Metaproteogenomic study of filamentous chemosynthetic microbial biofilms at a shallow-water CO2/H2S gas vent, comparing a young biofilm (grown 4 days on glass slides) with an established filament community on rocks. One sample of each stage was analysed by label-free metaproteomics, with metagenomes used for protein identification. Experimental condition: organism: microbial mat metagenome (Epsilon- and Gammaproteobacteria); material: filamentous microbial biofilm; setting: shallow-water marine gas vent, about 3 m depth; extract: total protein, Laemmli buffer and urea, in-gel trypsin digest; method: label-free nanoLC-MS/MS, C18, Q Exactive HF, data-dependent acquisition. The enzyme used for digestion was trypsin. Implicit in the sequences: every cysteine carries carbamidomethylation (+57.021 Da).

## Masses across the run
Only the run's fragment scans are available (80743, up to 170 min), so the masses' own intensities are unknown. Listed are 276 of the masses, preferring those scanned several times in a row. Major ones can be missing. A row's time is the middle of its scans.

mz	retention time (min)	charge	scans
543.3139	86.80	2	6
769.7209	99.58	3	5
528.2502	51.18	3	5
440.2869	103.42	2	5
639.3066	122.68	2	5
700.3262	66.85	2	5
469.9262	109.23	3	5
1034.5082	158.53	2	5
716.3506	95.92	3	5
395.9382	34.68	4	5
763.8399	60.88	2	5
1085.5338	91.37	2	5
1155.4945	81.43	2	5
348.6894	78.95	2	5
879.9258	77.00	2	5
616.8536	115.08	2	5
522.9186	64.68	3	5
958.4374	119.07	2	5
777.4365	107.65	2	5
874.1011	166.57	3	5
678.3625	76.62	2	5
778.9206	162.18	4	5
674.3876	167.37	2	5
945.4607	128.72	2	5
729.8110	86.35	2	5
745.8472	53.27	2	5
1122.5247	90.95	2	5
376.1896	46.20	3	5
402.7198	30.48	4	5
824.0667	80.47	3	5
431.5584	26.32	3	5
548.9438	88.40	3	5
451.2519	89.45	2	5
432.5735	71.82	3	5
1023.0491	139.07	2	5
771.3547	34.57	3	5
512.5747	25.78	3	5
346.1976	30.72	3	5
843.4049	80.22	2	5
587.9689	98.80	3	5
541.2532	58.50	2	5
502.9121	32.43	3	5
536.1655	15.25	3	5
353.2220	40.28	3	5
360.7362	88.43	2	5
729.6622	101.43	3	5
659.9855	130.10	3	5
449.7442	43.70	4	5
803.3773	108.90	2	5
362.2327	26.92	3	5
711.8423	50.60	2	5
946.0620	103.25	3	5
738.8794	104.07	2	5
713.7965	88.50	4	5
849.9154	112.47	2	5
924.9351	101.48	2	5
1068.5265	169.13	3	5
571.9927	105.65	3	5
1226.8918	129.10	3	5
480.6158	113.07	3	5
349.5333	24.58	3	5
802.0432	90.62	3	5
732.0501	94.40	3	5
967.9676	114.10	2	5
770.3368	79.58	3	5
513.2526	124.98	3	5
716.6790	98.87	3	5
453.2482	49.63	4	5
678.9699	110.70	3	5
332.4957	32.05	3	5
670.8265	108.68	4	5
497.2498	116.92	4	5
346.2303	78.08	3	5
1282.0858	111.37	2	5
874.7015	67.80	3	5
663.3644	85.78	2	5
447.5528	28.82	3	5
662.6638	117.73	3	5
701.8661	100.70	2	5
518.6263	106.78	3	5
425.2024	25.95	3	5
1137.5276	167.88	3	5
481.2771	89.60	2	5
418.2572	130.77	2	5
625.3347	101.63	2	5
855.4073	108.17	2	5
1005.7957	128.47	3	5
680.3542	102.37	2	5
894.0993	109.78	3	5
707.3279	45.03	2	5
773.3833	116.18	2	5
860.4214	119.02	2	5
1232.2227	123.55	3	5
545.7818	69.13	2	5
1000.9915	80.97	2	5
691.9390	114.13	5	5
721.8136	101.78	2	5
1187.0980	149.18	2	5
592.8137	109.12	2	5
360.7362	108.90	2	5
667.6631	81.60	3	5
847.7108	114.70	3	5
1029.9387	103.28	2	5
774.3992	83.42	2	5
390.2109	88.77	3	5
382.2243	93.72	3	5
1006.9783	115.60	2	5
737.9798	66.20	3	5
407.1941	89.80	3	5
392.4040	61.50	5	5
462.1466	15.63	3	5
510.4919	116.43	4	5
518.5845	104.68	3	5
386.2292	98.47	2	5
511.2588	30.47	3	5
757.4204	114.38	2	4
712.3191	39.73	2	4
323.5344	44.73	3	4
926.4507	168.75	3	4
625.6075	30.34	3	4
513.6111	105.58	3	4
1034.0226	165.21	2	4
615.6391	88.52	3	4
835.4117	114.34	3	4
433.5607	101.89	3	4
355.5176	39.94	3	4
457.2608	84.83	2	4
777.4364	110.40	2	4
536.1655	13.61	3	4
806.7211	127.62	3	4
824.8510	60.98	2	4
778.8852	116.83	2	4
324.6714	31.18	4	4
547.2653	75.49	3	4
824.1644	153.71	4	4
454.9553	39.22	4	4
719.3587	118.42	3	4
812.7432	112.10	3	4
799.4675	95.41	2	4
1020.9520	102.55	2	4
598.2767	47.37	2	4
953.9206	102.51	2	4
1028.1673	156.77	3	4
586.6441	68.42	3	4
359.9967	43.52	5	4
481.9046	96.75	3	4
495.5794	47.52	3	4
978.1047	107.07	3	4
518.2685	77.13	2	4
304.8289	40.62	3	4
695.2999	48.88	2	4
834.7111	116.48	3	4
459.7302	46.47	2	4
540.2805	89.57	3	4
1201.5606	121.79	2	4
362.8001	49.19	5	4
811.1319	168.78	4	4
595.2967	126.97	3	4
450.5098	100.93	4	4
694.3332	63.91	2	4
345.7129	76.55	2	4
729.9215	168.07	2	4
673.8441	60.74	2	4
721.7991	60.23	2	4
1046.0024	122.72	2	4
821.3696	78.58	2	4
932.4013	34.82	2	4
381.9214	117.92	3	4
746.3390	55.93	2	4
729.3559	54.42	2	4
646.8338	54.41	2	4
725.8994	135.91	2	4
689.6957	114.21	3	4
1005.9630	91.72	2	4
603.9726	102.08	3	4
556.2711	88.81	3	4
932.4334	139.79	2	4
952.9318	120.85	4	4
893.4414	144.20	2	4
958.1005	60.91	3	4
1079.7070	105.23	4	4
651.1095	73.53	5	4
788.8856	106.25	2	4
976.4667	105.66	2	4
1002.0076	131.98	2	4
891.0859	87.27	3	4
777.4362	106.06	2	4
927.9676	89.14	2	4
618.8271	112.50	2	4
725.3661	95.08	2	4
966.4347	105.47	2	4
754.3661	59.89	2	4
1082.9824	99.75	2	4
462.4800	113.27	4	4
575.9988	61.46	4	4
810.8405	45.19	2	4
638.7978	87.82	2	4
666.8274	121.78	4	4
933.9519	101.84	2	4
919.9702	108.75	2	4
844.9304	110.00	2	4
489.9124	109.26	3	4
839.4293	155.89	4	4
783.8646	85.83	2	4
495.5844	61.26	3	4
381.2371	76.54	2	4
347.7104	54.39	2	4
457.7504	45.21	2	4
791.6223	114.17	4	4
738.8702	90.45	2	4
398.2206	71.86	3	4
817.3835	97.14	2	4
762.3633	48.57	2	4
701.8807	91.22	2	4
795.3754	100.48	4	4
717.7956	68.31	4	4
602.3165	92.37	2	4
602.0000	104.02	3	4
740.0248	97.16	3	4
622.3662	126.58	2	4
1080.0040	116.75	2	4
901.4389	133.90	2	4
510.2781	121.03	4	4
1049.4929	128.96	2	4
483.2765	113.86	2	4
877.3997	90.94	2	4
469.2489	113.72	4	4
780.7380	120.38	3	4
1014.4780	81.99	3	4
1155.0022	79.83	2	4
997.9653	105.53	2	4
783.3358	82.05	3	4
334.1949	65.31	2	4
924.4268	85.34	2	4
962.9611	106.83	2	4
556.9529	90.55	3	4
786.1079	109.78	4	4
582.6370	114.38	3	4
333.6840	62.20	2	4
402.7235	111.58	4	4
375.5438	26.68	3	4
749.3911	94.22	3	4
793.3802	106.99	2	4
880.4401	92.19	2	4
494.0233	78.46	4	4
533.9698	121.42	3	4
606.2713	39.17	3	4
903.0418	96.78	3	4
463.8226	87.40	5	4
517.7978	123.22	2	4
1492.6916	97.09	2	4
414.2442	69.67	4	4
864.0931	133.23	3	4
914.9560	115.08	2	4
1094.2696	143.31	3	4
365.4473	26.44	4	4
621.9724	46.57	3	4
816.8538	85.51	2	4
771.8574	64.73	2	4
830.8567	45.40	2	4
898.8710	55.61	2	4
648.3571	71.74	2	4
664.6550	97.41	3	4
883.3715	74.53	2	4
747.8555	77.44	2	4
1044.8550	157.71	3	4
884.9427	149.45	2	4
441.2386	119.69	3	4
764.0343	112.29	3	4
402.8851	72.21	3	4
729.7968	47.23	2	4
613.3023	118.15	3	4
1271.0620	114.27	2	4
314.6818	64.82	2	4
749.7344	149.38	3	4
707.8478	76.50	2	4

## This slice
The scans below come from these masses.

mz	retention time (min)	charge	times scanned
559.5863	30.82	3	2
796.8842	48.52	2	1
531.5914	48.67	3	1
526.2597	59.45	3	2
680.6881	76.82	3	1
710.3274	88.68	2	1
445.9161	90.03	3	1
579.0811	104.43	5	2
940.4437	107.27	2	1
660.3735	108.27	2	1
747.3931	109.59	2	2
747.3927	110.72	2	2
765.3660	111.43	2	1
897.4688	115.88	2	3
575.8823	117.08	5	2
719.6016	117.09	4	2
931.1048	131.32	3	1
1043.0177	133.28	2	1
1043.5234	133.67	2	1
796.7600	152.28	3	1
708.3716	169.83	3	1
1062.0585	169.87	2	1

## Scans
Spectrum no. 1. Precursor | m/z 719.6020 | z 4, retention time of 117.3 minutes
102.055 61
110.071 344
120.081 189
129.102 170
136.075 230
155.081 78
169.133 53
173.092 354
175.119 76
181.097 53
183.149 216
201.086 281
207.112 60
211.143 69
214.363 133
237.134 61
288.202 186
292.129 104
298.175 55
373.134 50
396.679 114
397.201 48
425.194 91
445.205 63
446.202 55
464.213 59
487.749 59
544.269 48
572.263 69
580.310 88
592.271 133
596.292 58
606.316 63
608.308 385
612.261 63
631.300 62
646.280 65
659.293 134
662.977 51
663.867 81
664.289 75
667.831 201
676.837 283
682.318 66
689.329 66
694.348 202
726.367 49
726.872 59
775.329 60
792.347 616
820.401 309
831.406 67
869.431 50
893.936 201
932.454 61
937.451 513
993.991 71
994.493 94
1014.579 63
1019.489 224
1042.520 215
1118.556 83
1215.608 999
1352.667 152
Plausible peptides:
- AEGENYKPLSFGMVHPVSTHNYELR, 98%
Ion assignments: y1 at 175.119, y2 at 288.202, y4 at 580.310, y5 at 694.348, y6 at 831.406, y7 at 932.454, y8 at 1019.489, y9 at 1118.556, y10 at 1215.608, y10 2+ at 608.308, y11 at 1352.667, y11 2+ at 676.837, y12 2+ at 726.367, y14 2+ at 820.401, y15 2+ at 893.936, y15 3+ at 596.292, y16 2+ at 937.451, y17 2+ at 993.991, y18 2+ at 1042.520, b2 at 201.086, b7 at 792.347, b7 2+ at 396.679, b8 2+ at 445.205, y11-H2O 2+ at 667.831, b7-NH3 at 775.329, a2 at 173.092, internal PL-CO at 183.149, internal PL at 211.143, internal VH at 237.134, internal SFG at 292.129, internal PLS at 298.175, internal GMVH at 425.194, immonium E at 102.055, immonium H at 110.071, immonium F at 120.081, immonium Y at 136.075, y12 2+ isotope at 726.872, y17 2+ isotope at 994.493

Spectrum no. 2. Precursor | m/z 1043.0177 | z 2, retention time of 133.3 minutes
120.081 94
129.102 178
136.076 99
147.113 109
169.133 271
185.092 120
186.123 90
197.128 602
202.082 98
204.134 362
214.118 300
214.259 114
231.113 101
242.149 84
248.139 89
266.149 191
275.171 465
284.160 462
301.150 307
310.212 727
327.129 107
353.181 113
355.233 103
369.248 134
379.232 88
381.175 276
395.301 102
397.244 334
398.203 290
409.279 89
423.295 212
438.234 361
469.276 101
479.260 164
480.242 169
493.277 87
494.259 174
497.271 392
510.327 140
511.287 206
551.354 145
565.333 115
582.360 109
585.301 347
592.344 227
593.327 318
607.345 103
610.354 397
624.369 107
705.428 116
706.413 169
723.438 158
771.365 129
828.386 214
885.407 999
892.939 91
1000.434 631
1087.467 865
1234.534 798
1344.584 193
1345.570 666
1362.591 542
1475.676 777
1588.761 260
Plausible peptides:
- VNSPVIIQFSN[Deamidated]GGGEFYAGK, 98%
Ion assignments: y1 at 147.113, y2 at 204.134, y3 at 275.171, y4 at 438.234, y5 at 585.301, y7 at 771.365, y8 at 828.386, y9 at 885.407, y10 at 1000.434, y11 at 1087.467, y12 at 1234.534, y13 at 1362.591, y14 at 1475.676, y15 at 1588.761, y17 2+ at 892.939, b2 at 214.118, b3 at 301.150, b4 at 398.203, b5 at 497.271, b6 at 610.354, b7 at 723.438, y1-H2O at 129.102, y13-H2O at 1344.584, y13-NH3 at 1345.570, b4-NH3 at 381.175, b5-H2O at 479.260, b5-NH3 at 480.242, b6-H2O at 592.344, b6-NH3 at 593.327, b7-H2O at 705.428, b7-NH3 at 706.413, a2 at 186.123, a5 at 469.276, a6 at 582.360, internal PV-CO at 169.133, internal SP at 185.092, internal PV at 197.128, internal NS at 202.082, internal IQ at 242.149, internal SPV-H2O at 266.149, internal SPV at 284.160, internal PVI at 310.212, internal IIQ at 355.233, internal SPVI at 397.244, internal PVII at 423.295, internal PVIIQ at 551.354, immonium F at 120.081, immonium Y at 136.076

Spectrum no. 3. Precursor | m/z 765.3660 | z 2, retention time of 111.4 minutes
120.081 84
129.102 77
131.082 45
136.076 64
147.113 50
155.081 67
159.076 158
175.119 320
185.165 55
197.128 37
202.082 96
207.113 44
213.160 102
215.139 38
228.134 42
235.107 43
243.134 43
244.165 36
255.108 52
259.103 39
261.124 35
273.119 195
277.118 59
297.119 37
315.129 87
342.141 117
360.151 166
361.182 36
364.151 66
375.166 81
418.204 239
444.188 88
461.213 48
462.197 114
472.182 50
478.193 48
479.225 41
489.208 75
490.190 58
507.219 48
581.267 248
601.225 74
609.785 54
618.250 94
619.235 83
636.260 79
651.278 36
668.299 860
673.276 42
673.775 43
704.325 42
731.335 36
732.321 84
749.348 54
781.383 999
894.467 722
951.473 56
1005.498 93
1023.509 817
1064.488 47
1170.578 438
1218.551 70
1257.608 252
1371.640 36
Plausible peptides:
- TGNTFDIISYGADR, 99%
Ion assignments: y1 at 175.119, y3 at 361.182, y4 at 418.204, y5 at 581.267, y6 at 668.299, y7 at 781.383, y8 at 894.467, y11 at 1257.608, y12 at 1371.640, b2 at 159.076, b3 at 273.119, b6 at 636.260, b7 at 749.348, y6-NH3 at 651.278, b3-H2O at 255.108, b6-H2O at 618.250, b6-NH3 at 619.235, b7-H2O at 731.335, b7-NH3 at 732.321, a2 at 131.082, internal TFD at 364.151, internal NTFD at 478.193, immonium F at 120.081, immonium Y at 136.076

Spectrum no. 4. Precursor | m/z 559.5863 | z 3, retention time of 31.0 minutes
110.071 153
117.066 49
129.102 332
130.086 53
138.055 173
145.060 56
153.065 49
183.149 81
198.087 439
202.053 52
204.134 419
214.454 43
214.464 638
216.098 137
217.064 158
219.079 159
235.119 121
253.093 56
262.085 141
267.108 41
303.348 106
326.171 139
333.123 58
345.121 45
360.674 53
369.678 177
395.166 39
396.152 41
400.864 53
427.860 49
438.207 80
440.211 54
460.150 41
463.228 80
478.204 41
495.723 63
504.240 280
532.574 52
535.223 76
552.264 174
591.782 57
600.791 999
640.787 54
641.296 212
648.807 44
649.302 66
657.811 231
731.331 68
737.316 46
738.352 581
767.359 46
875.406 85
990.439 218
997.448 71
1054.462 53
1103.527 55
Plausible peptides:
- GSAM[Oxidation]NPIDHPHGGGEGK, 99%
Ion assignments: y2 at 204.134, y6 at 504.240, y7 at 641.296, y8 at 738.352, y8 2+ at 369.678, y9 at 875.406, y9 2+ at 438.207, y10 at 990.439, y10 2+ at 495.723, y11 at 1103.527, y11 2+ at 552.264, y12 2+ at 600.791, y13 2+ at 657.811, y14 2+ at 731.331, b2 at 145.060, b3 at 216.098, b15 2+ at 737.316, y1-H2O at 129.102, y1-NH3 at 130.086, y8-H2O 2+ at 360.674, y12-H2O 2+ at 591.782, y13-H2O 2+ at 648.807, y13-NH3 2+ at 649.302, b3-H2O at 198.087, b4-H2O at 345.121, b5-NH3 at 460.150, a2 at 117.066, internal AM[Oxidation] at 219.079, internal HP at 235.119, internal DH at 253.093, internal M[Oxidation]N at 262.085, internal PID at 326.171, internal AM[Oxidation]N at 333.123, internal NPID at 440.211, internal PIDH at 463.228, internal PHGGGE at 535.223, immonium H at 110.071

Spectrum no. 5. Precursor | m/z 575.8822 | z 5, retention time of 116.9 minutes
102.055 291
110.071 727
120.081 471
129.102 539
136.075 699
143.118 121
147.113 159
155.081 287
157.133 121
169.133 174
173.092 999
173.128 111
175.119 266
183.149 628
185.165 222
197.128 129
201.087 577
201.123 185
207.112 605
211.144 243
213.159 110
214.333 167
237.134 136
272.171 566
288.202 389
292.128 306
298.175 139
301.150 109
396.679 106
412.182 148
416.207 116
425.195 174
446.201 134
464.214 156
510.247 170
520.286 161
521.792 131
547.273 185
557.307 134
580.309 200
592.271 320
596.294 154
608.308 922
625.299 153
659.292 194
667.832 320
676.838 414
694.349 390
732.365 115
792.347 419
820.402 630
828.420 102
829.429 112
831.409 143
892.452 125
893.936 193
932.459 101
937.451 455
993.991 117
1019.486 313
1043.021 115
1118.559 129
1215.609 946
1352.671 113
Same neutral mass as scan 1, in a different charge state and at about the same time. The peaks in common include scan 1's y10 2+, y11, y11 2+, y14 2+, y15 2+, y15 3+, y16 2+ and y17 2+.
Plausible peptides:
- AEGENYKPLSFGMVHPVSTHNYELR, 99%
Ion assignments: y1 at 175.119, y2 at 288.202, y4 at 580.309, y5 at 694.349, y6 at 831.409, y6 2+ at 416.207, y7 at 932.459, y8 at 1019.486, y8 2+ at 510.247, y9 at 1118.559, y10 at 1215.609, y10 2+ at 608.308, y11 at 1352.671, y11 2+ at 676.838, y14 2+ at 820.402, y14 3+ at 547.273, y15 2+ at 893.936, y15 3+ at 596.294, y16 2+ at 937.451, y16 3+ at 625.299, y17 2+ at 993.991, b2 at 201.087, b7 at 792.347, b7 2+ at 396.679, y11-H2O 2+ at 667.832, a2 at 173.092, internal PV-CO at 169.133, internal LS-CO at 173.128, internal PL-CO at 183.149, internal PV at 197.128, internal LS at 201.123, internal PL at 211.144, internal VH at 237.134, internal SFG at 292.128, internal PLS at 298.175, internal GMVH at 425.195, immonium E at 102.055, immonium H at 110.071, immonium F at 120.081, immonium Y at 136.075

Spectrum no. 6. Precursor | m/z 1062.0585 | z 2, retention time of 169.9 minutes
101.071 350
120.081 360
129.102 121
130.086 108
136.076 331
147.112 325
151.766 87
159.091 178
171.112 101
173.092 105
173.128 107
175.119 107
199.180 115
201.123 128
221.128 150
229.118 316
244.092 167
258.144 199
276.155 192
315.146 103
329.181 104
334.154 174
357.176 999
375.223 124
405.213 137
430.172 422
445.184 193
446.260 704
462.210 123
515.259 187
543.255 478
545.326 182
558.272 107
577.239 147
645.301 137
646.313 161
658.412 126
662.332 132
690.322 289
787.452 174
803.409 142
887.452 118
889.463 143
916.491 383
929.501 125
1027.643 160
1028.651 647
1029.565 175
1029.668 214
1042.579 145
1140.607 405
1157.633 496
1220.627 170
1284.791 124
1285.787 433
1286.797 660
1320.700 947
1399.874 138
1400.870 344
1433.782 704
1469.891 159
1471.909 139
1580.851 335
Plausible peptides:
- IDQWFLYQLEELVAVEK, 99%
Ion assignments: y1 at 147.112, y2 at 276.155, y3 at 375.223, y4 at 446.260, y5 at 545.326, y6 at 658.412, y7 at 787.452, y8 at 916.491, y10 at 1157.633, y11 at 1320.700, y12 at 1433.782, y13 at 1580.851, b2 at 229.118, b3 at 357.176, b4 at 543.255, b5 at 690.322, b6 at 803.409, y1-H2O at 129.102, y1-NH3 at 130.086, y2-H2O at 258.144, y10-NH3 at 1140.607, a2 at 201.123, a3 at 329.181, a4 at 515.259, a5 at 662.332, internal VA at 171.112, internal DQ at 244.092, internal QW at 315.146, internal WF at 334.154, internal LYQ at 405.213, internal DQW at 430.172, internal QWF at 462.210, internal DQWF at 577.239, immonium Q at 101.071, immonium F at 120.081, immonium Y at 136.076, immonium W at 159.091

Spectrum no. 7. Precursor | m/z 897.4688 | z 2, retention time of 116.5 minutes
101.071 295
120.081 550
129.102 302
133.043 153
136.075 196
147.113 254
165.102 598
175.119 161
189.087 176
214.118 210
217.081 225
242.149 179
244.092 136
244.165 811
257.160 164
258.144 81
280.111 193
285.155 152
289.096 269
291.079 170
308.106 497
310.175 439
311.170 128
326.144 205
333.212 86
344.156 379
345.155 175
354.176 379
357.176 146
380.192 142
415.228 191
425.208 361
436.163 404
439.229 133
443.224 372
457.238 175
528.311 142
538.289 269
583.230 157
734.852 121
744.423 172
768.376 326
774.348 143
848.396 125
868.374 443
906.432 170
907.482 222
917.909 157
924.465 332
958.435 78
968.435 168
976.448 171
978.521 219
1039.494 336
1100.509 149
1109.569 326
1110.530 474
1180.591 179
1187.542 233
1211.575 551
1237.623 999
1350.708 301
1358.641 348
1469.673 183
Plausible peptides:
- VGGASAIGAMAYGTETIPK, 80%
Ion assignments: y1 at 147.113, y2 at 244.165, b3 at 214.118, b4 at 285.155, b6 at 443.224, b5-H2O at 354.176, a2 at 129.102, a4 at 257.160, a6 at 415.228, internal AIG at 242.149, immonium Y at 136.075

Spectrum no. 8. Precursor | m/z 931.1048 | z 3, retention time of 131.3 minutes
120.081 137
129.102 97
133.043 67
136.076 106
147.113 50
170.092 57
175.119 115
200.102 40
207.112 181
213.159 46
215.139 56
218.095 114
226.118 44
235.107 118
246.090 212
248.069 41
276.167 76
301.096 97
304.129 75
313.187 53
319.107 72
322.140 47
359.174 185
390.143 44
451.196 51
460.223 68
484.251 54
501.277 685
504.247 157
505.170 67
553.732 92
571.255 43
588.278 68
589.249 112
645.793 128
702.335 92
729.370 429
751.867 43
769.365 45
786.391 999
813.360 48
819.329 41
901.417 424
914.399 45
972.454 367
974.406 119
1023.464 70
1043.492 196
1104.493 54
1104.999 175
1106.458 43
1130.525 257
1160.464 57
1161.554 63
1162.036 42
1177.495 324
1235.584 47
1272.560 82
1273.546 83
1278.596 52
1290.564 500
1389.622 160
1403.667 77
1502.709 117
Plausible peptides:
- NMITGAAQM[Oxidation]DGAILVCSAANGPMPQTR, 99%
Ion assignments: y1 at 175.119, y2 at 276.167, y4 at 501.277, y6 at 729.370, y7 at 786.391, b2 at 246.090, b3 at 359.174, b4 at 460.223, b6 at 588.278, b11 at 1106.458, b12 at 1177.495, b14 at 1403.667, y4-NH3 at 484.251, b6-NH3 at 571.255, b8-H2O at 769.365, b12-NH3 at 1160.464, b13-H2O at 1272.560, b13-NH3 at 1273.546, a2 at 218.095, internal AQ at 200.102, internal LV at 213.159, internal IT at 215.139, internal PQ at 226.118, internal CS at 248.069, internal CSA-H2O at 301.096, internal CSA at 319.107, internal CSAA at 390.143, immonium C(cam) at 133.043

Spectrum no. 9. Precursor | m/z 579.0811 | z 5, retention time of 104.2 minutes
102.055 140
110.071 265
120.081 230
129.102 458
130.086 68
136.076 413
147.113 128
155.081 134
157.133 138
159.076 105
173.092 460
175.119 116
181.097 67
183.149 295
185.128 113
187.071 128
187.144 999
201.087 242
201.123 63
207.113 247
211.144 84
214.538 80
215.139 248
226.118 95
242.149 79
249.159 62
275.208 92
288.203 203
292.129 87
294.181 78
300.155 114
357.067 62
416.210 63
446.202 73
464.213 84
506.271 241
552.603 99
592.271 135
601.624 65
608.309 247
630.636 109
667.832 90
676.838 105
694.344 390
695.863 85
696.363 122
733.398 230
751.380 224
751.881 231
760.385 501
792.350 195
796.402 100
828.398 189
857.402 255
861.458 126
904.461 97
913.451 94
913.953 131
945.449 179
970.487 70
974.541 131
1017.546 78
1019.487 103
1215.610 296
Compared with scan 1, this peptide measures about 15.99 Da heavier. The peaks in common include that scan's b7, y1, y2, y5, y8, y10, y10 2+ and y11 2+. Shifted by that mass, divided by the ion's charge: that scan's y14 2+ to 828.398, y15 3+ to 601.624, y16 2+ to 945.449.
Plausible peptides:
- AEGENYKPLSFGM[Oxidation]VHPVSTHNYELR, 99%
Ion assignments: y1 at 175.119, y2 at 288.203, y5 at 694.344, y6 2+ at 416.210, y8 at 1019.487, y10 at 1215.610, y10 2+ at 608.309, y11 2+ at 676.838, y14 2+ at 828.398, y14 3+ at 552.603, y15 3+ at 601.624, y16 2+ at 945.449, y16 3+ at 630.636, b2 at 201.087, b7 at 792.350, y11-H2O 2+ at 667.832, y14-CH4SO 2+ at 796.402, y16-CH4SO 2+ at 913.451, a2 at 173.092, internal SFG at 292.129, immonium E at 102.055, immonium H at 110.071, immonium F at 120.081, immonium Y at 136.076, y16-CH4SO 2+ isotope at 913.953

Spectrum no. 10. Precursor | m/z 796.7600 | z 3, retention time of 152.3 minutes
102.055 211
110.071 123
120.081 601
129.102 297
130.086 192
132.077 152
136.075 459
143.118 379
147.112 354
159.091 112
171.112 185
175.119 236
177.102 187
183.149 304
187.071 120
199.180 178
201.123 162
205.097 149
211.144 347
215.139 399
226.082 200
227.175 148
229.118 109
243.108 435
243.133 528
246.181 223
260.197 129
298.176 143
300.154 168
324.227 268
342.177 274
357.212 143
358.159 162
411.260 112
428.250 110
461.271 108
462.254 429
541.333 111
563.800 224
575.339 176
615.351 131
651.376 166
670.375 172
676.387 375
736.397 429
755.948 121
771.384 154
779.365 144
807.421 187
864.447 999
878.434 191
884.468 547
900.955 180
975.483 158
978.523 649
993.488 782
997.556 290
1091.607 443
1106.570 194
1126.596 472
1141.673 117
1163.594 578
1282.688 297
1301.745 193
Plausible peptides:
- LEDVKDALIEVGIEGMTISEVK, 99%
Ion assignments: y1 at 147.112, y2 at 246.181, y4 at 462.254, y5 at 575.339, y6 at 676.387, y7 at 807.421, y8 at 864.447, y9 at 993.488, y10 at 1106.570, y11 at 1163.594, b2 at 243.133, b3 at 358.159, b7 at 771.384, b8 at 884.468, b9 at 997.556, b10 at 1126.596, b10 2+ at 563.800, b12 at 1282.688, y1-H2O at 129.102, y1-NH3 at 130.086, y3-H2O at 357.212, y9-H2O at 975.483, a2 at 215.139, internal GI-CO at 143.118, internal GI at 171.112, internal DA at 187.071, internal LI-CO at 199.180, internal IS at 201.123, internal LI at 227.175, internal EV at 229.118, internal DAL at 300.154, internal KDAL at 428.250, immonium E at 102.055

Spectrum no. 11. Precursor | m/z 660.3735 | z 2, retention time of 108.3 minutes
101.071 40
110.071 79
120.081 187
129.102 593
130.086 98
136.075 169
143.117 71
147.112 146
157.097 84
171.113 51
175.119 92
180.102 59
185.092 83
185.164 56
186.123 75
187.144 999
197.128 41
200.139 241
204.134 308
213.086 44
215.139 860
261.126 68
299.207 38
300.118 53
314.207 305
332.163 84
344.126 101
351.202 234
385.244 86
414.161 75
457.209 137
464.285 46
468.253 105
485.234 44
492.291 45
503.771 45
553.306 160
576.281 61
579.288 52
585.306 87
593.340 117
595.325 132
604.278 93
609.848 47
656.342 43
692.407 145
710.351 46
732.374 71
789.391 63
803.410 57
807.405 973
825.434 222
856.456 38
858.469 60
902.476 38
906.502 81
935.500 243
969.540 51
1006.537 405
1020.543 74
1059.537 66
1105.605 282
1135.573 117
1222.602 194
Plausible peptides:
- TLVAKPDMLFGK, 99%
Ion assignments: y1 at 147.112, y2 at 204.134, y3 at 351.202, y4 at 464.285, y5 at 595.325, y6 at 710.351, y7 at 807.405, y8 at 935.500, y8 2+ at 468.253, y9 at 1006.537, y9 2+ at 503.771, y10 at 1105.605, y10 2+ at 553.306, y11 2+ at 609.848, b2 at 215.139, b3 at 314.207, b4 at 385.244, b8 at 856.456, b9 at 969.540, y1-H2O at 129.102, y1-NH3 at 130.086, y2-H2O at 186.123, y7-H2O at 789.391, b2-H2O at 197.128, a2 at 187.144, internal VA-CO at 143.117, internal VA at 171.113, internal PD-CO at 185.092, internal AK at 200.139, internal PD at 213.086, internal VAK at 299.207, internal PDM at 344.126, internal PDML at 457.209, internal PDMLF at 604.278, immonium F at 120.081

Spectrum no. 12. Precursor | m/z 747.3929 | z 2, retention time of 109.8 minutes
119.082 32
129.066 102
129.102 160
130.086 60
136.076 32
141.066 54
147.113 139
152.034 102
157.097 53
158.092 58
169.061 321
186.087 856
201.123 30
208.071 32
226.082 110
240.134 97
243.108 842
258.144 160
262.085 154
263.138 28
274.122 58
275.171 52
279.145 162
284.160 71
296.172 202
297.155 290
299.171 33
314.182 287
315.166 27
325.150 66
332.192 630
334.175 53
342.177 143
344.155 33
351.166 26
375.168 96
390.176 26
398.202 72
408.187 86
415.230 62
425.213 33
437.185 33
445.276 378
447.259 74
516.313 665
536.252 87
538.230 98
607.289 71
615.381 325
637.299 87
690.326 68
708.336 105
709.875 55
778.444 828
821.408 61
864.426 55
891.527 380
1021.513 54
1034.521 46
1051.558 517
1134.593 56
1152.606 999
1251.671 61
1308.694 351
Plausible peptides:
- GQGVTCIYVAIGQK, 99%
Ion assignments: y1 at 147.113, y2 at 275.171, y3 at 332.192, y4 at 445.276, y5 at 516.313, y6 at 615.381, y7 at 778.444, y8 at 891.527, y9 at 1051.558, y10 at 1152.606, y11 at 1251.671, y12 at 1308.694, b2 at 186.087, b3 at 243.108, b4 at 342.177, y1-H2O at 129.102, y1-NH3 at 130.086, y2-NH3 at 258.144, y3-H2O at 314.182, y3-NH3 at 315.166, y10-H2O at 1134.593, y13-H2O 2+ at 709.875, b2-NH3 at 169.061, b3-NH3 at 226.082, b4-NH3 at 325.150, b5-H2O at 425.213, a2 at 158.092, internal GV at 157.097, internal VT at 201.123, internal TC at 262.085, internal YV at 263.138, internal CI at 274.122, internal IGQ at 299.171, internal YVA at 334.175, internal TCI at 375.168, internal CIY at 437.185, internal IYVA at 447.259, internal CIYV at 536.252, internal TCIY at 538.230, immonium Y at 136.076

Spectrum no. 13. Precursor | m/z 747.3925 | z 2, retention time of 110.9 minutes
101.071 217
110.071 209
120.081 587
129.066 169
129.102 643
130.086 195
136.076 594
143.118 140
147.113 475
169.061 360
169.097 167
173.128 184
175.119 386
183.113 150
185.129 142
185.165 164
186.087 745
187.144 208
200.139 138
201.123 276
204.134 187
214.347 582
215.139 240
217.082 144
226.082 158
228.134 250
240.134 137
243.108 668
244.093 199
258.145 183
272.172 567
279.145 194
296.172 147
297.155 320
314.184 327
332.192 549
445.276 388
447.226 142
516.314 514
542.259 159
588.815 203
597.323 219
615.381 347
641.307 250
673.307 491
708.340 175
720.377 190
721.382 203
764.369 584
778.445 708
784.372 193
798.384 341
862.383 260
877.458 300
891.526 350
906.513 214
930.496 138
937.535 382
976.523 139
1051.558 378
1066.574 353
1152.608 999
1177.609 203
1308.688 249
Same precursor as scan 12. The peaks in common include that scan's y4, y5, y6, y7, y8, y9, y10 and y12.
Plausible peptides:
- GQGVTCIYVAIGQK, 99%
Ion assignments: y1 at 147.113, y3 at 332.192, y4 at 445.276, y5 at 516.314, y6 at 615.381, y7 at 778.445, y8 at 891.526, y9 at 1051.558, y10 at 1152.608, y12 at 1308.688, b2 at 186.087, b3 at 243.108, y1-H2O at 129.102, y1-NH3 at 130.086, y2-NH3 at 258.145, y3-H2O at 314.184, b2-NH3 at 169.061, b3-NH3 at 226.082, b8-NH3 at 862.383, internal VT-CO at 173.128, internal VT-H2O at 183.113, internal AI at 185.129, internal VT at 201.123, immonium Q at 101.071, immonium Y at 136.076

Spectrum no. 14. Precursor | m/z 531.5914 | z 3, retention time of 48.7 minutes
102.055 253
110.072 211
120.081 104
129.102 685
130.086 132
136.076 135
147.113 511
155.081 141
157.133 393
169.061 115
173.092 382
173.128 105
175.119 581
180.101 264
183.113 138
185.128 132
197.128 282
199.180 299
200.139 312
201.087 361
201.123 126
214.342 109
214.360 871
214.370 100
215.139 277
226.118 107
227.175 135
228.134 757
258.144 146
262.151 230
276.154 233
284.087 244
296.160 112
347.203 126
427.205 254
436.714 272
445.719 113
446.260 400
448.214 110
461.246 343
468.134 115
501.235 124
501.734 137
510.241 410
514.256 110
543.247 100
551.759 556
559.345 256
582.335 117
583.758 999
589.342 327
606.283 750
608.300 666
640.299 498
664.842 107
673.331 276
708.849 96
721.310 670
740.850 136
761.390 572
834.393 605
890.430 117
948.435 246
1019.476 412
Plausible peptides:
- EALLM[Oxidation]EEGDKNATR, 99%
Ion assignments: y1 at 175.119, y3 at 347.203, y4 at 461.246, y5 at 589.342, y7 at 761.390, y8 at 890.430, y8 2+ at 445.719, y9 at 1019.476, y9 2+ at 510.241, y10 2+ at 583.758, y11 2+ at 640.299, y11 3+ at 427.205, b2 at 201.087, y8-H2O 2+ at 436.714, y9-H2O 2+ at 501.235, y10-CH4SO 2+ at 551.759, y11-CH4SO 2+ at 608.300, b3-H2O at 296.160, a1 at 102.055, a2 at 173.092, y9-H2O 2+ isotope at 501.734

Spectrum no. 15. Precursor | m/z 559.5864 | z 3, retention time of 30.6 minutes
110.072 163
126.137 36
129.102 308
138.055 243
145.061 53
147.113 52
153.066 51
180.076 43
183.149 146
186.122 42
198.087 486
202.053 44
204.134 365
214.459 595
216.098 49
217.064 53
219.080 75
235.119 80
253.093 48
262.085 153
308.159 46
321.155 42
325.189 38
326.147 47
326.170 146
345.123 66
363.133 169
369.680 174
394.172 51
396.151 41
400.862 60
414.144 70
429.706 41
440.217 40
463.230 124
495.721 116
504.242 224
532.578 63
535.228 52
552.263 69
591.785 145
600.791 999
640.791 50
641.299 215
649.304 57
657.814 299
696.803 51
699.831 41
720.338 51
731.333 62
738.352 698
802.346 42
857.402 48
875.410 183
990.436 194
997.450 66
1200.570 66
Same precursor as scan 4 and at about the same time. Shared peaks include that scan's y8 2+, y9, y10, y10 2+, y11 2+, y12 2+, y13 2+ and y14 2+.
Plausible peptides:
- GSAM[Oxidation]NPIDHPHGGGEGK, 99%
Ion assignments: y1 at 147.113, y2 at 204.134, y6 at 504.242, y7 at 641.299, y7 2+ at 321.155, y8 at 738.352, y8 2+ at 369.680, y9 at 875.410, y10 at 990.436, y10 2+ at 495.721, y11 2+ at 552.263, y12 at 1200.570, y12 2+ at 600.791, y13 2+ at 657.814, y14 2+ at 731.333, b2 at 145.061, b3 at 216.098, b4 at 363.133, b8 at 802.346, y1-H2O at 129.102, y2-H2O at 186.122, y8-H2O at 720.338, y9-H2O at 857.402, y12-H2O 2+ at 591.785, y13-NH3 2+ at 649.304, b3-H2O at 198.087, b4-H2O at 345.123, internal AM[Oxidation] at 219.080, internal HP at 235.119, internal DH at 253.093, internal M[Oxidation]N at 262.085, internal NPI at 325.189, internal PID at 326.170, internal PIDH at 463.230, internal PHGGGE at 535.228, immonium H at 110.072

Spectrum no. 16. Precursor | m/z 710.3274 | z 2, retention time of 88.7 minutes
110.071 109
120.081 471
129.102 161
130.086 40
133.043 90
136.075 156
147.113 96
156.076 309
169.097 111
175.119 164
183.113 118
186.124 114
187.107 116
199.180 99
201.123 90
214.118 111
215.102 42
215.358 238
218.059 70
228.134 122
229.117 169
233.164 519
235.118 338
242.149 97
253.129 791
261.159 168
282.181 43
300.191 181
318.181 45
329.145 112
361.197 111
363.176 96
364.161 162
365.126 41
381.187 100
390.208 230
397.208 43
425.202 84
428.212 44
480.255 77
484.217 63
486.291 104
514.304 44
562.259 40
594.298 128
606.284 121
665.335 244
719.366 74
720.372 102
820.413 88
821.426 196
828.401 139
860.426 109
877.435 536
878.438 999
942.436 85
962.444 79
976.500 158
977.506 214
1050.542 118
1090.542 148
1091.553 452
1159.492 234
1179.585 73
Plausible peptides:
- LFGCNYANVQPH, 99%
Ion assignments: y1 at 156.076, y2 at 253.129, y3 at 381.187, y4 at 480.255, y5 at 594.298, y6 at 665.335, y7 at 828.401, y8 at 942.436, y10 at 1159.492, b2 at 261.159, b3 at 318.181, y2-H2O at 235.118, y3-H2O at 363.176, y3-NH3 at 364.161, a2 at 233.164, internal FGC at 365.126, immonium H at 110.071, immonium F at 120.081, immonium C(cam) at 133.043, immonium Y at 136.075

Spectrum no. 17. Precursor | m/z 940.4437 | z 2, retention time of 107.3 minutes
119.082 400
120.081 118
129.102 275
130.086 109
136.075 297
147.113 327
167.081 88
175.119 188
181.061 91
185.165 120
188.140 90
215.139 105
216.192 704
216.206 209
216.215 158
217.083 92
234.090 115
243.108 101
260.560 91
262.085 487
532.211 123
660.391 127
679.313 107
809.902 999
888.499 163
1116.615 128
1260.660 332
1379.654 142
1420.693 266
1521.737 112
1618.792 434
Plausible peptides:
- TCPTCGSEVLDEGTLIK, 99%
Ion assignments: y1 at 147.113, y6 at 660.391, y8 at 888.499, y10 at 1116.615, y12 at 1260.660, y13 at 1420.693, y14 at 1521.737, y15 at 1618.792, y15 2+ at 809.902, b2 at 262.085, y1-H2O at 129.102, y1-NH3 at 130.086, a2 at 234.090, internal TL at 215.139, internal SE at 217.083

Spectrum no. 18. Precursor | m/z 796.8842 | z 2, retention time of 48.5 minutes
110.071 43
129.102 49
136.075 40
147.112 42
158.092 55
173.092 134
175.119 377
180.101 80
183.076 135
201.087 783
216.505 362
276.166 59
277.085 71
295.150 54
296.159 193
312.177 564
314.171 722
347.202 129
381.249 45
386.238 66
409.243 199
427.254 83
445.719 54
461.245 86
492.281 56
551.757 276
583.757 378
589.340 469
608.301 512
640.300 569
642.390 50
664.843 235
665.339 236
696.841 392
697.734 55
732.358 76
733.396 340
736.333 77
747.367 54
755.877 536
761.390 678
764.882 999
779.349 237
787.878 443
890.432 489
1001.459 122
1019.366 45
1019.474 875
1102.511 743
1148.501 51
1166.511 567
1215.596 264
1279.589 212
Same neutral mass as scan 14, in a different charge state and at about the same time. Recurring here: scan 14's y4, y5, y7, y8, y8 2+, y9, y10 2+ and y11 2+.
Plausible peptides:
- EALLM[Oxidation]EEGDKNATR, 99%
Ion assignments: y1 at 175.119, y2 at 276.166, y3 at 347.202, y4 at 461.245, y5 at 589.340, y7 at 761.390, y8 at 890.432, y8 2+ at 445.719, y9 at 1019.474, y10 at 1166.511, y10 2+ at 583.757, y11 at 1279.589, y11 2+ at 640.300, y12 2+ at 696.841, y13 2+ at 732.358, b2 at 201.087, b3 at 314.171, b4 at 427.254, y1-NH3 at 158.092, y9-H2O at 1001.459, y10-CH4SO at 1102.511, y10-H2O at 1148.501, y10-CH4SO 2+ at 551.757, y11-CH4SO at 1215.596, y11-CH4SO 2+ at 608.301, y12-CH4SO 2+ at 664.843, b2-H2O at 183.076, b3-H2O at 296.159, b4-H2O at 409.243, a2 at 173.092, prec-CH4SO 2+ at 764.882, prec-H2O 2+ at 787.878, internal M[Oxidation]E at 277.085, y12-CH4SO 2+ isotope at 665.339

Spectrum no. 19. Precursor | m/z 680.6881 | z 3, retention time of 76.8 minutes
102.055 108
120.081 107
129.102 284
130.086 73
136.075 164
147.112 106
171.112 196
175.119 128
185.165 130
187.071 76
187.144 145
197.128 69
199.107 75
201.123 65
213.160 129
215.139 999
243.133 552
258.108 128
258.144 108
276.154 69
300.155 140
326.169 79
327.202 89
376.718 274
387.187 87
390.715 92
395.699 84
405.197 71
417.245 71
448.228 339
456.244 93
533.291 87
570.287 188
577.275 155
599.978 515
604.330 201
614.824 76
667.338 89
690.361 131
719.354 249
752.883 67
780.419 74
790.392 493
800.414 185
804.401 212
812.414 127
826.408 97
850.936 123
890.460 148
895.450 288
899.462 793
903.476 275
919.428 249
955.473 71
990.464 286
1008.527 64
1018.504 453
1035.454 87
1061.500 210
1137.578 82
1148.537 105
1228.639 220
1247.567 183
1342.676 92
Plausible peptides:
- LEPTKENPLDIADAKEEK, 99%
Ion assignments: y1 at 147.112, y2 at 276.154, y3 at 405.197, y4 at 533.291, y5 at 604.330, y6 at 719.354, y7 at 790.392, y7 2+ at 395.699, y8 at 903.476, y9 at 1018.504, y11 at 1228.639, y11 2+ at 614.824, y12 at 1342.676, y14 2+ at 800.414, y15 2+ at 850.936, y16 2+ at 899.462, y16 3+ at 599.978, b2 at 243.133, b7 at 812.414, b10 at 1137.578, y1-H2O at 129.102, y1-NH3 at 130.086, y2-H2O at 258.144, y3-H2O at 387.187, y16-H2O 2+ at 890.460, y17-NH3 2+ at 955.473, a2 at 215.139, internal PT-CO at 171.112, internal AD at 187.071, internal PT at 199.107, internal ADA at 258.108, internal DIA at 300.155, internal PLD at 326.169, internal PTK at 327.202, internal EPTK at 456.244, internal PTKEN at 570.287, internal PTKENP at 667.338, immonium E at 102.055

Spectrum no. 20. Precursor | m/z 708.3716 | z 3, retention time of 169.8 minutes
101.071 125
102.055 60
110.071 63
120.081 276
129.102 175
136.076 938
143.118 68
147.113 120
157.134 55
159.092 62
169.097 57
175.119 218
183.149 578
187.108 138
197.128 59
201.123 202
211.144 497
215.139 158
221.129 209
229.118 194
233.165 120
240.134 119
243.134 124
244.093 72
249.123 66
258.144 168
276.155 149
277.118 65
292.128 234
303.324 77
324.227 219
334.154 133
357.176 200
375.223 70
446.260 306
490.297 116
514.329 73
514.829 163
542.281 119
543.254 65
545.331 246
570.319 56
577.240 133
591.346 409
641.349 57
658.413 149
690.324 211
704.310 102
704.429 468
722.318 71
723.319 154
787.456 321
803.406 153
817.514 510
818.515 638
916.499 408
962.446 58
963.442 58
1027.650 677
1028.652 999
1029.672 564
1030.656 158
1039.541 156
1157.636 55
The same neutral mass as scan 6, at another charge and at about the same time. Recurring here: that scan's y2, y3, y4, y5, y6, y7, y8 and y10.
Plausible peptides:
- IDQWFLYQLEELVAVEK, 99%
Ion assignments: y1 at 147.113, y2 at 276.155, y3 at 375.223, y4 at 446.260, y5 at 545.331, y6 at 658.413, y7 at 787.456, y8 at 916.499, y10 at 1157.636, b2 at 229.118, b3 at 357.176, b4 at 543.254, b5 at 690.324, b6 at 803.406, y1-H2O at 129.102, y2-H2O at 258.144, y10-H2O 2+ at 570.319, a2 at 201.123, internal DQWF at 577.240, immonium Q at 101.071, immonium E at 102.055, immonium F at 120.081, immonium Y at 136.076, immonium W at 159.092

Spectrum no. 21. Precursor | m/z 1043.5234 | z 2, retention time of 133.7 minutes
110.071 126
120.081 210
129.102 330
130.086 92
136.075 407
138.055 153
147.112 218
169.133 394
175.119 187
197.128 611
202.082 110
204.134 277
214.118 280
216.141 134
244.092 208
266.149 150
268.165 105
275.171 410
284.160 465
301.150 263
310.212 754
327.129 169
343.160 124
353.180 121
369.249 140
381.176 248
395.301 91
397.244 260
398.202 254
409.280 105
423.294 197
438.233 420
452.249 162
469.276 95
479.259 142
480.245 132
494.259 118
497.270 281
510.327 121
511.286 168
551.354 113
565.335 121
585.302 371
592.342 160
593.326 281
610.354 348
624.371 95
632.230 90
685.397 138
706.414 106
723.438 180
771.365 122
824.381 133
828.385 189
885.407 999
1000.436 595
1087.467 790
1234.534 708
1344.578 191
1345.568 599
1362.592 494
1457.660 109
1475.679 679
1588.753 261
Plausible peptides:
- VNSPVIIQFSN[Deamidated]GGGEFYAGK with an M+1 precursor, 90%
Ion assignments: y1 at 147.112, y2 at 204.134, y3 at 275.171, y4 at 438.233, y5 at 585.302, y7 at 771.365, y8 at 828.385, y9 at 885.407, y10 at 1000.436, y11 at 1087.467, y12 at 1234.534, y13 at 1362.592, y14 at 1475.679, y15 at 1588.753, b2 at 214.118, b3 at 301.150, b4 at 398.202, b5 at 497.270, b6 at 610.354, b7 at 723.438, y1-H2O at 129.102, y1-NH3 at 130.086, y13-H2O at 1344.578, y13-NH3 at 1345.568, y14-H2O at 1457.660, b4-NH3 at 381.176, b5-H2O at 479.259, b5-NH3 at 480.245, b6-H2O at 592.342, b6-NH3 at 593.326, b7-NH3 at 706.414, a5 at 469.276, internal PV-CO at 169.133, internal PV at 197.128, internal NS at 202.082, internal GGE at 244.092, internal SPV-H2O at 266.149, internal SPV at 284.160, internal PVI at 310.212, internal SPVI at 397.244, internal PVII at 423.294, internal PVIIQ at 551.354, immonium F at 120.081, immonium Y at 136.075

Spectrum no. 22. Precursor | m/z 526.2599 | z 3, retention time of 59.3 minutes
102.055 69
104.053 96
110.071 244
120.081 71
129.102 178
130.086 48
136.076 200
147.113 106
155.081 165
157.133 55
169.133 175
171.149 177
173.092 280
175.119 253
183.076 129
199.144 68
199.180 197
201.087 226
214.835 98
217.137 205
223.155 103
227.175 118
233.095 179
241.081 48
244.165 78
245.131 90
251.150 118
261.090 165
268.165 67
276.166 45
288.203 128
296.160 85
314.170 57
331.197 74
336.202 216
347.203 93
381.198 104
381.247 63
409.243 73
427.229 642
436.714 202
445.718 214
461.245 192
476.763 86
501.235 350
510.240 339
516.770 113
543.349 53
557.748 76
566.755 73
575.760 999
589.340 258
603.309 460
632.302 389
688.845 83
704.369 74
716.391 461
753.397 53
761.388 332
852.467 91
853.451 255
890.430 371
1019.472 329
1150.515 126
Compared with scan 14, the neutral mass is about 15.99 Da lighter. Shared peaks include that scan's y3, y4, y5, y7, y8, y8 2+, y9 and y9 2+. Moved by the same mass, divided by the ion's charge: that scan's y10 2+ to 575.760, y11 2+ to 632.302.
Plausible peptides:
- EALLMEEGDKNATR, 99%
Ion assignments: y1 at 175.119, y2 at 276.166, y3 at 347.203, y4 at 461.245, y5 at 589.340, y6 at 704.369, y7 at 761.388, y7 2+ at 381.198, y8 at 890.430, y8 2+ at 445.718, y9 at 1019.472, y9 2+ at 510.240, y10 at 1150.515, y10 2+ at 575.760, y11 2+ at 632.302, y12 2+ at 688.845, b2 at 201.087, b3 at 314.170, y8-H2O 2+ at 436.714, y9-H2O 2+ at 501.235, y10-H2O 2+ at 566.755, b2-H2O at 183.076, b3-H2O at 296.160, b4-H2O at 409.243, a1 at 102.055, a2 at 173.092, internal LL-CO at 199.180, internal LM-CO at 217.137, internal LL at 227.175, internal ME-CO at 233.095, internal LM at 245.131, internal ME at 261.090, immonium M at 104.053

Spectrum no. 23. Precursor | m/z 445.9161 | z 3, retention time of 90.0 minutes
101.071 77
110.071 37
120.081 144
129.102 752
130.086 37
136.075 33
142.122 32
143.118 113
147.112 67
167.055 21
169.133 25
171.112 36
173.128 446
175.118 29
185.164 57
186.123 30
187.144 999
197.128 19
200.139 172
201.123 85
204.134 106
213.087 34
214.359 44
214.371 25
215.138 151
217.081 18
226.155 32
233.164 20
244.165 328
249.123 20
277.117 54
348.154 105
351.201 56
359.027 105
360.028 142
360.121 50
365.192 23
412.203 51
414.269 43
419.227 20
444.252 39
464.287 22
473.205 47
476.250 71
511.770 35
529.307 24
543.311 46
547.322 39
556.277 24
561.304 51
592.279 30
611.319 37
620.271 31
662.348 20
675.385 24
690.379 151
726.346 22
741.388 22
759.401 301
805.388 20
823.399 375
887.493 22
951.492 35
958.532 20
Compared with scan 11, this peptide measures about 15.99 Da heavier. Shared peaks include that scan's b2, y1, y2, y3 and y4. Moved by the same mass, divided by the ion's charge: that scan's y5 to 611.319, y6 to 726.346, y7 to 823.399, y8 to 951.492, y8 2+ to 476.250.
Plausible peptides:
- TLVAKPDM[Oxidation]LFGK, 99%
Ion assignments: y1 at 147.112, y2 at 204.134, y3 at 351.201, y4 at 464.287, y5 at 611.319, y6 at 726.346, y7 at 823.399, y7 2+ at 412.203, y8 at 951.492, y8 2+ at 476.250, y9 2+ at 511.770, y10 2+ at 561.304, b2 at 215.138, y1-H2O at 129.102, y1-NH3 at 130.086, y2-H2O at 186.123, y5-CH4SO at 547.322, y6-CH4SO at 662.348, y7-CH4SO at 759.401, y7-H2O at 805.388, y8-CH4SO at 887.493, y8-CH4SO 2+ at 444.252, y9-CH4SO at 958.532, y10-CH4SO 2+ at 529.307, b2-H2O at 197.128, a2 at 187.144, internal PDM[Oxidation] at 360.121, internal PDM[Oxidation]L at 473.205, internal PDM[Oxidation]LF at 620.271, immonium F at 120.081

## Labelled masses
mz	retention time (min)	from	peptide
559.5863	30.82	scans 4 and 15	GSAM[Oxidation]NPIDHPHGGGEGK
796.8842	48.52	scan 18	EALLM[Oxidation]EEGDKNATR
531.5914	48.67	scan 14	EALLM[Oxidation]EEGDKNATR
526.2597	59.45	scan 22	EALLMEEGDKNATR
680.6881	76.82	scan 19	LEPTKENPLDIADAKEEK
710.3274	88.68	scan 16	LFGCNYANVQPH
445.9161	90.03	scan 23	TLVAKPDM[Oxidation]LFGK
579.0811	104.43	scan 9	AEGENYKPLSFGM[Oxidation]VHPVSTHNYELR
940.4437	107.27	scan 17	TCPTCGSEVLDEGTLIK
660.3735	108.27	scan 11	TLVAKPDMLFGK
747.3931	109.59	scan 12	GQGVTCIYVAIGQK
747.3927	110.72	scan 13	GQGVTCIYVAIGQK
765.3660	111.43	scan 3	TGNTFDIISYGADR
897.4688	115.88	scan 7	VGGASAIGAMAYGTETIPK (uncertain)
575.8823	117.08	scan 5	AEGENYKPLSFGMVHPVSTHNYELR
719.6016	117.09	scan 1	AEGENYKPLSFGMVHPVSTHNYELR
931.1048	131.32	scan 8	NMITGAAQM[Oxidation]DGAILVCSAANGPMPQTR
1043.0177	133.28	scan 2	VNSPVIIQFSN[Deamidated]GGGEFYAGK
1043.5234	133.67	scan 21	VNSPVIIQFSN[Deamidated]GGGEFYAGK with an M+1 precursor
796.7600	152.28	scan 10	LEDVKDALIEVGIEGMTISEVK
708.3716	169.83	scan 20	IDQWFLYQLEELVAVEK
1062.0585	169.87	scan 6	IDQWFLYQLEELVAVEK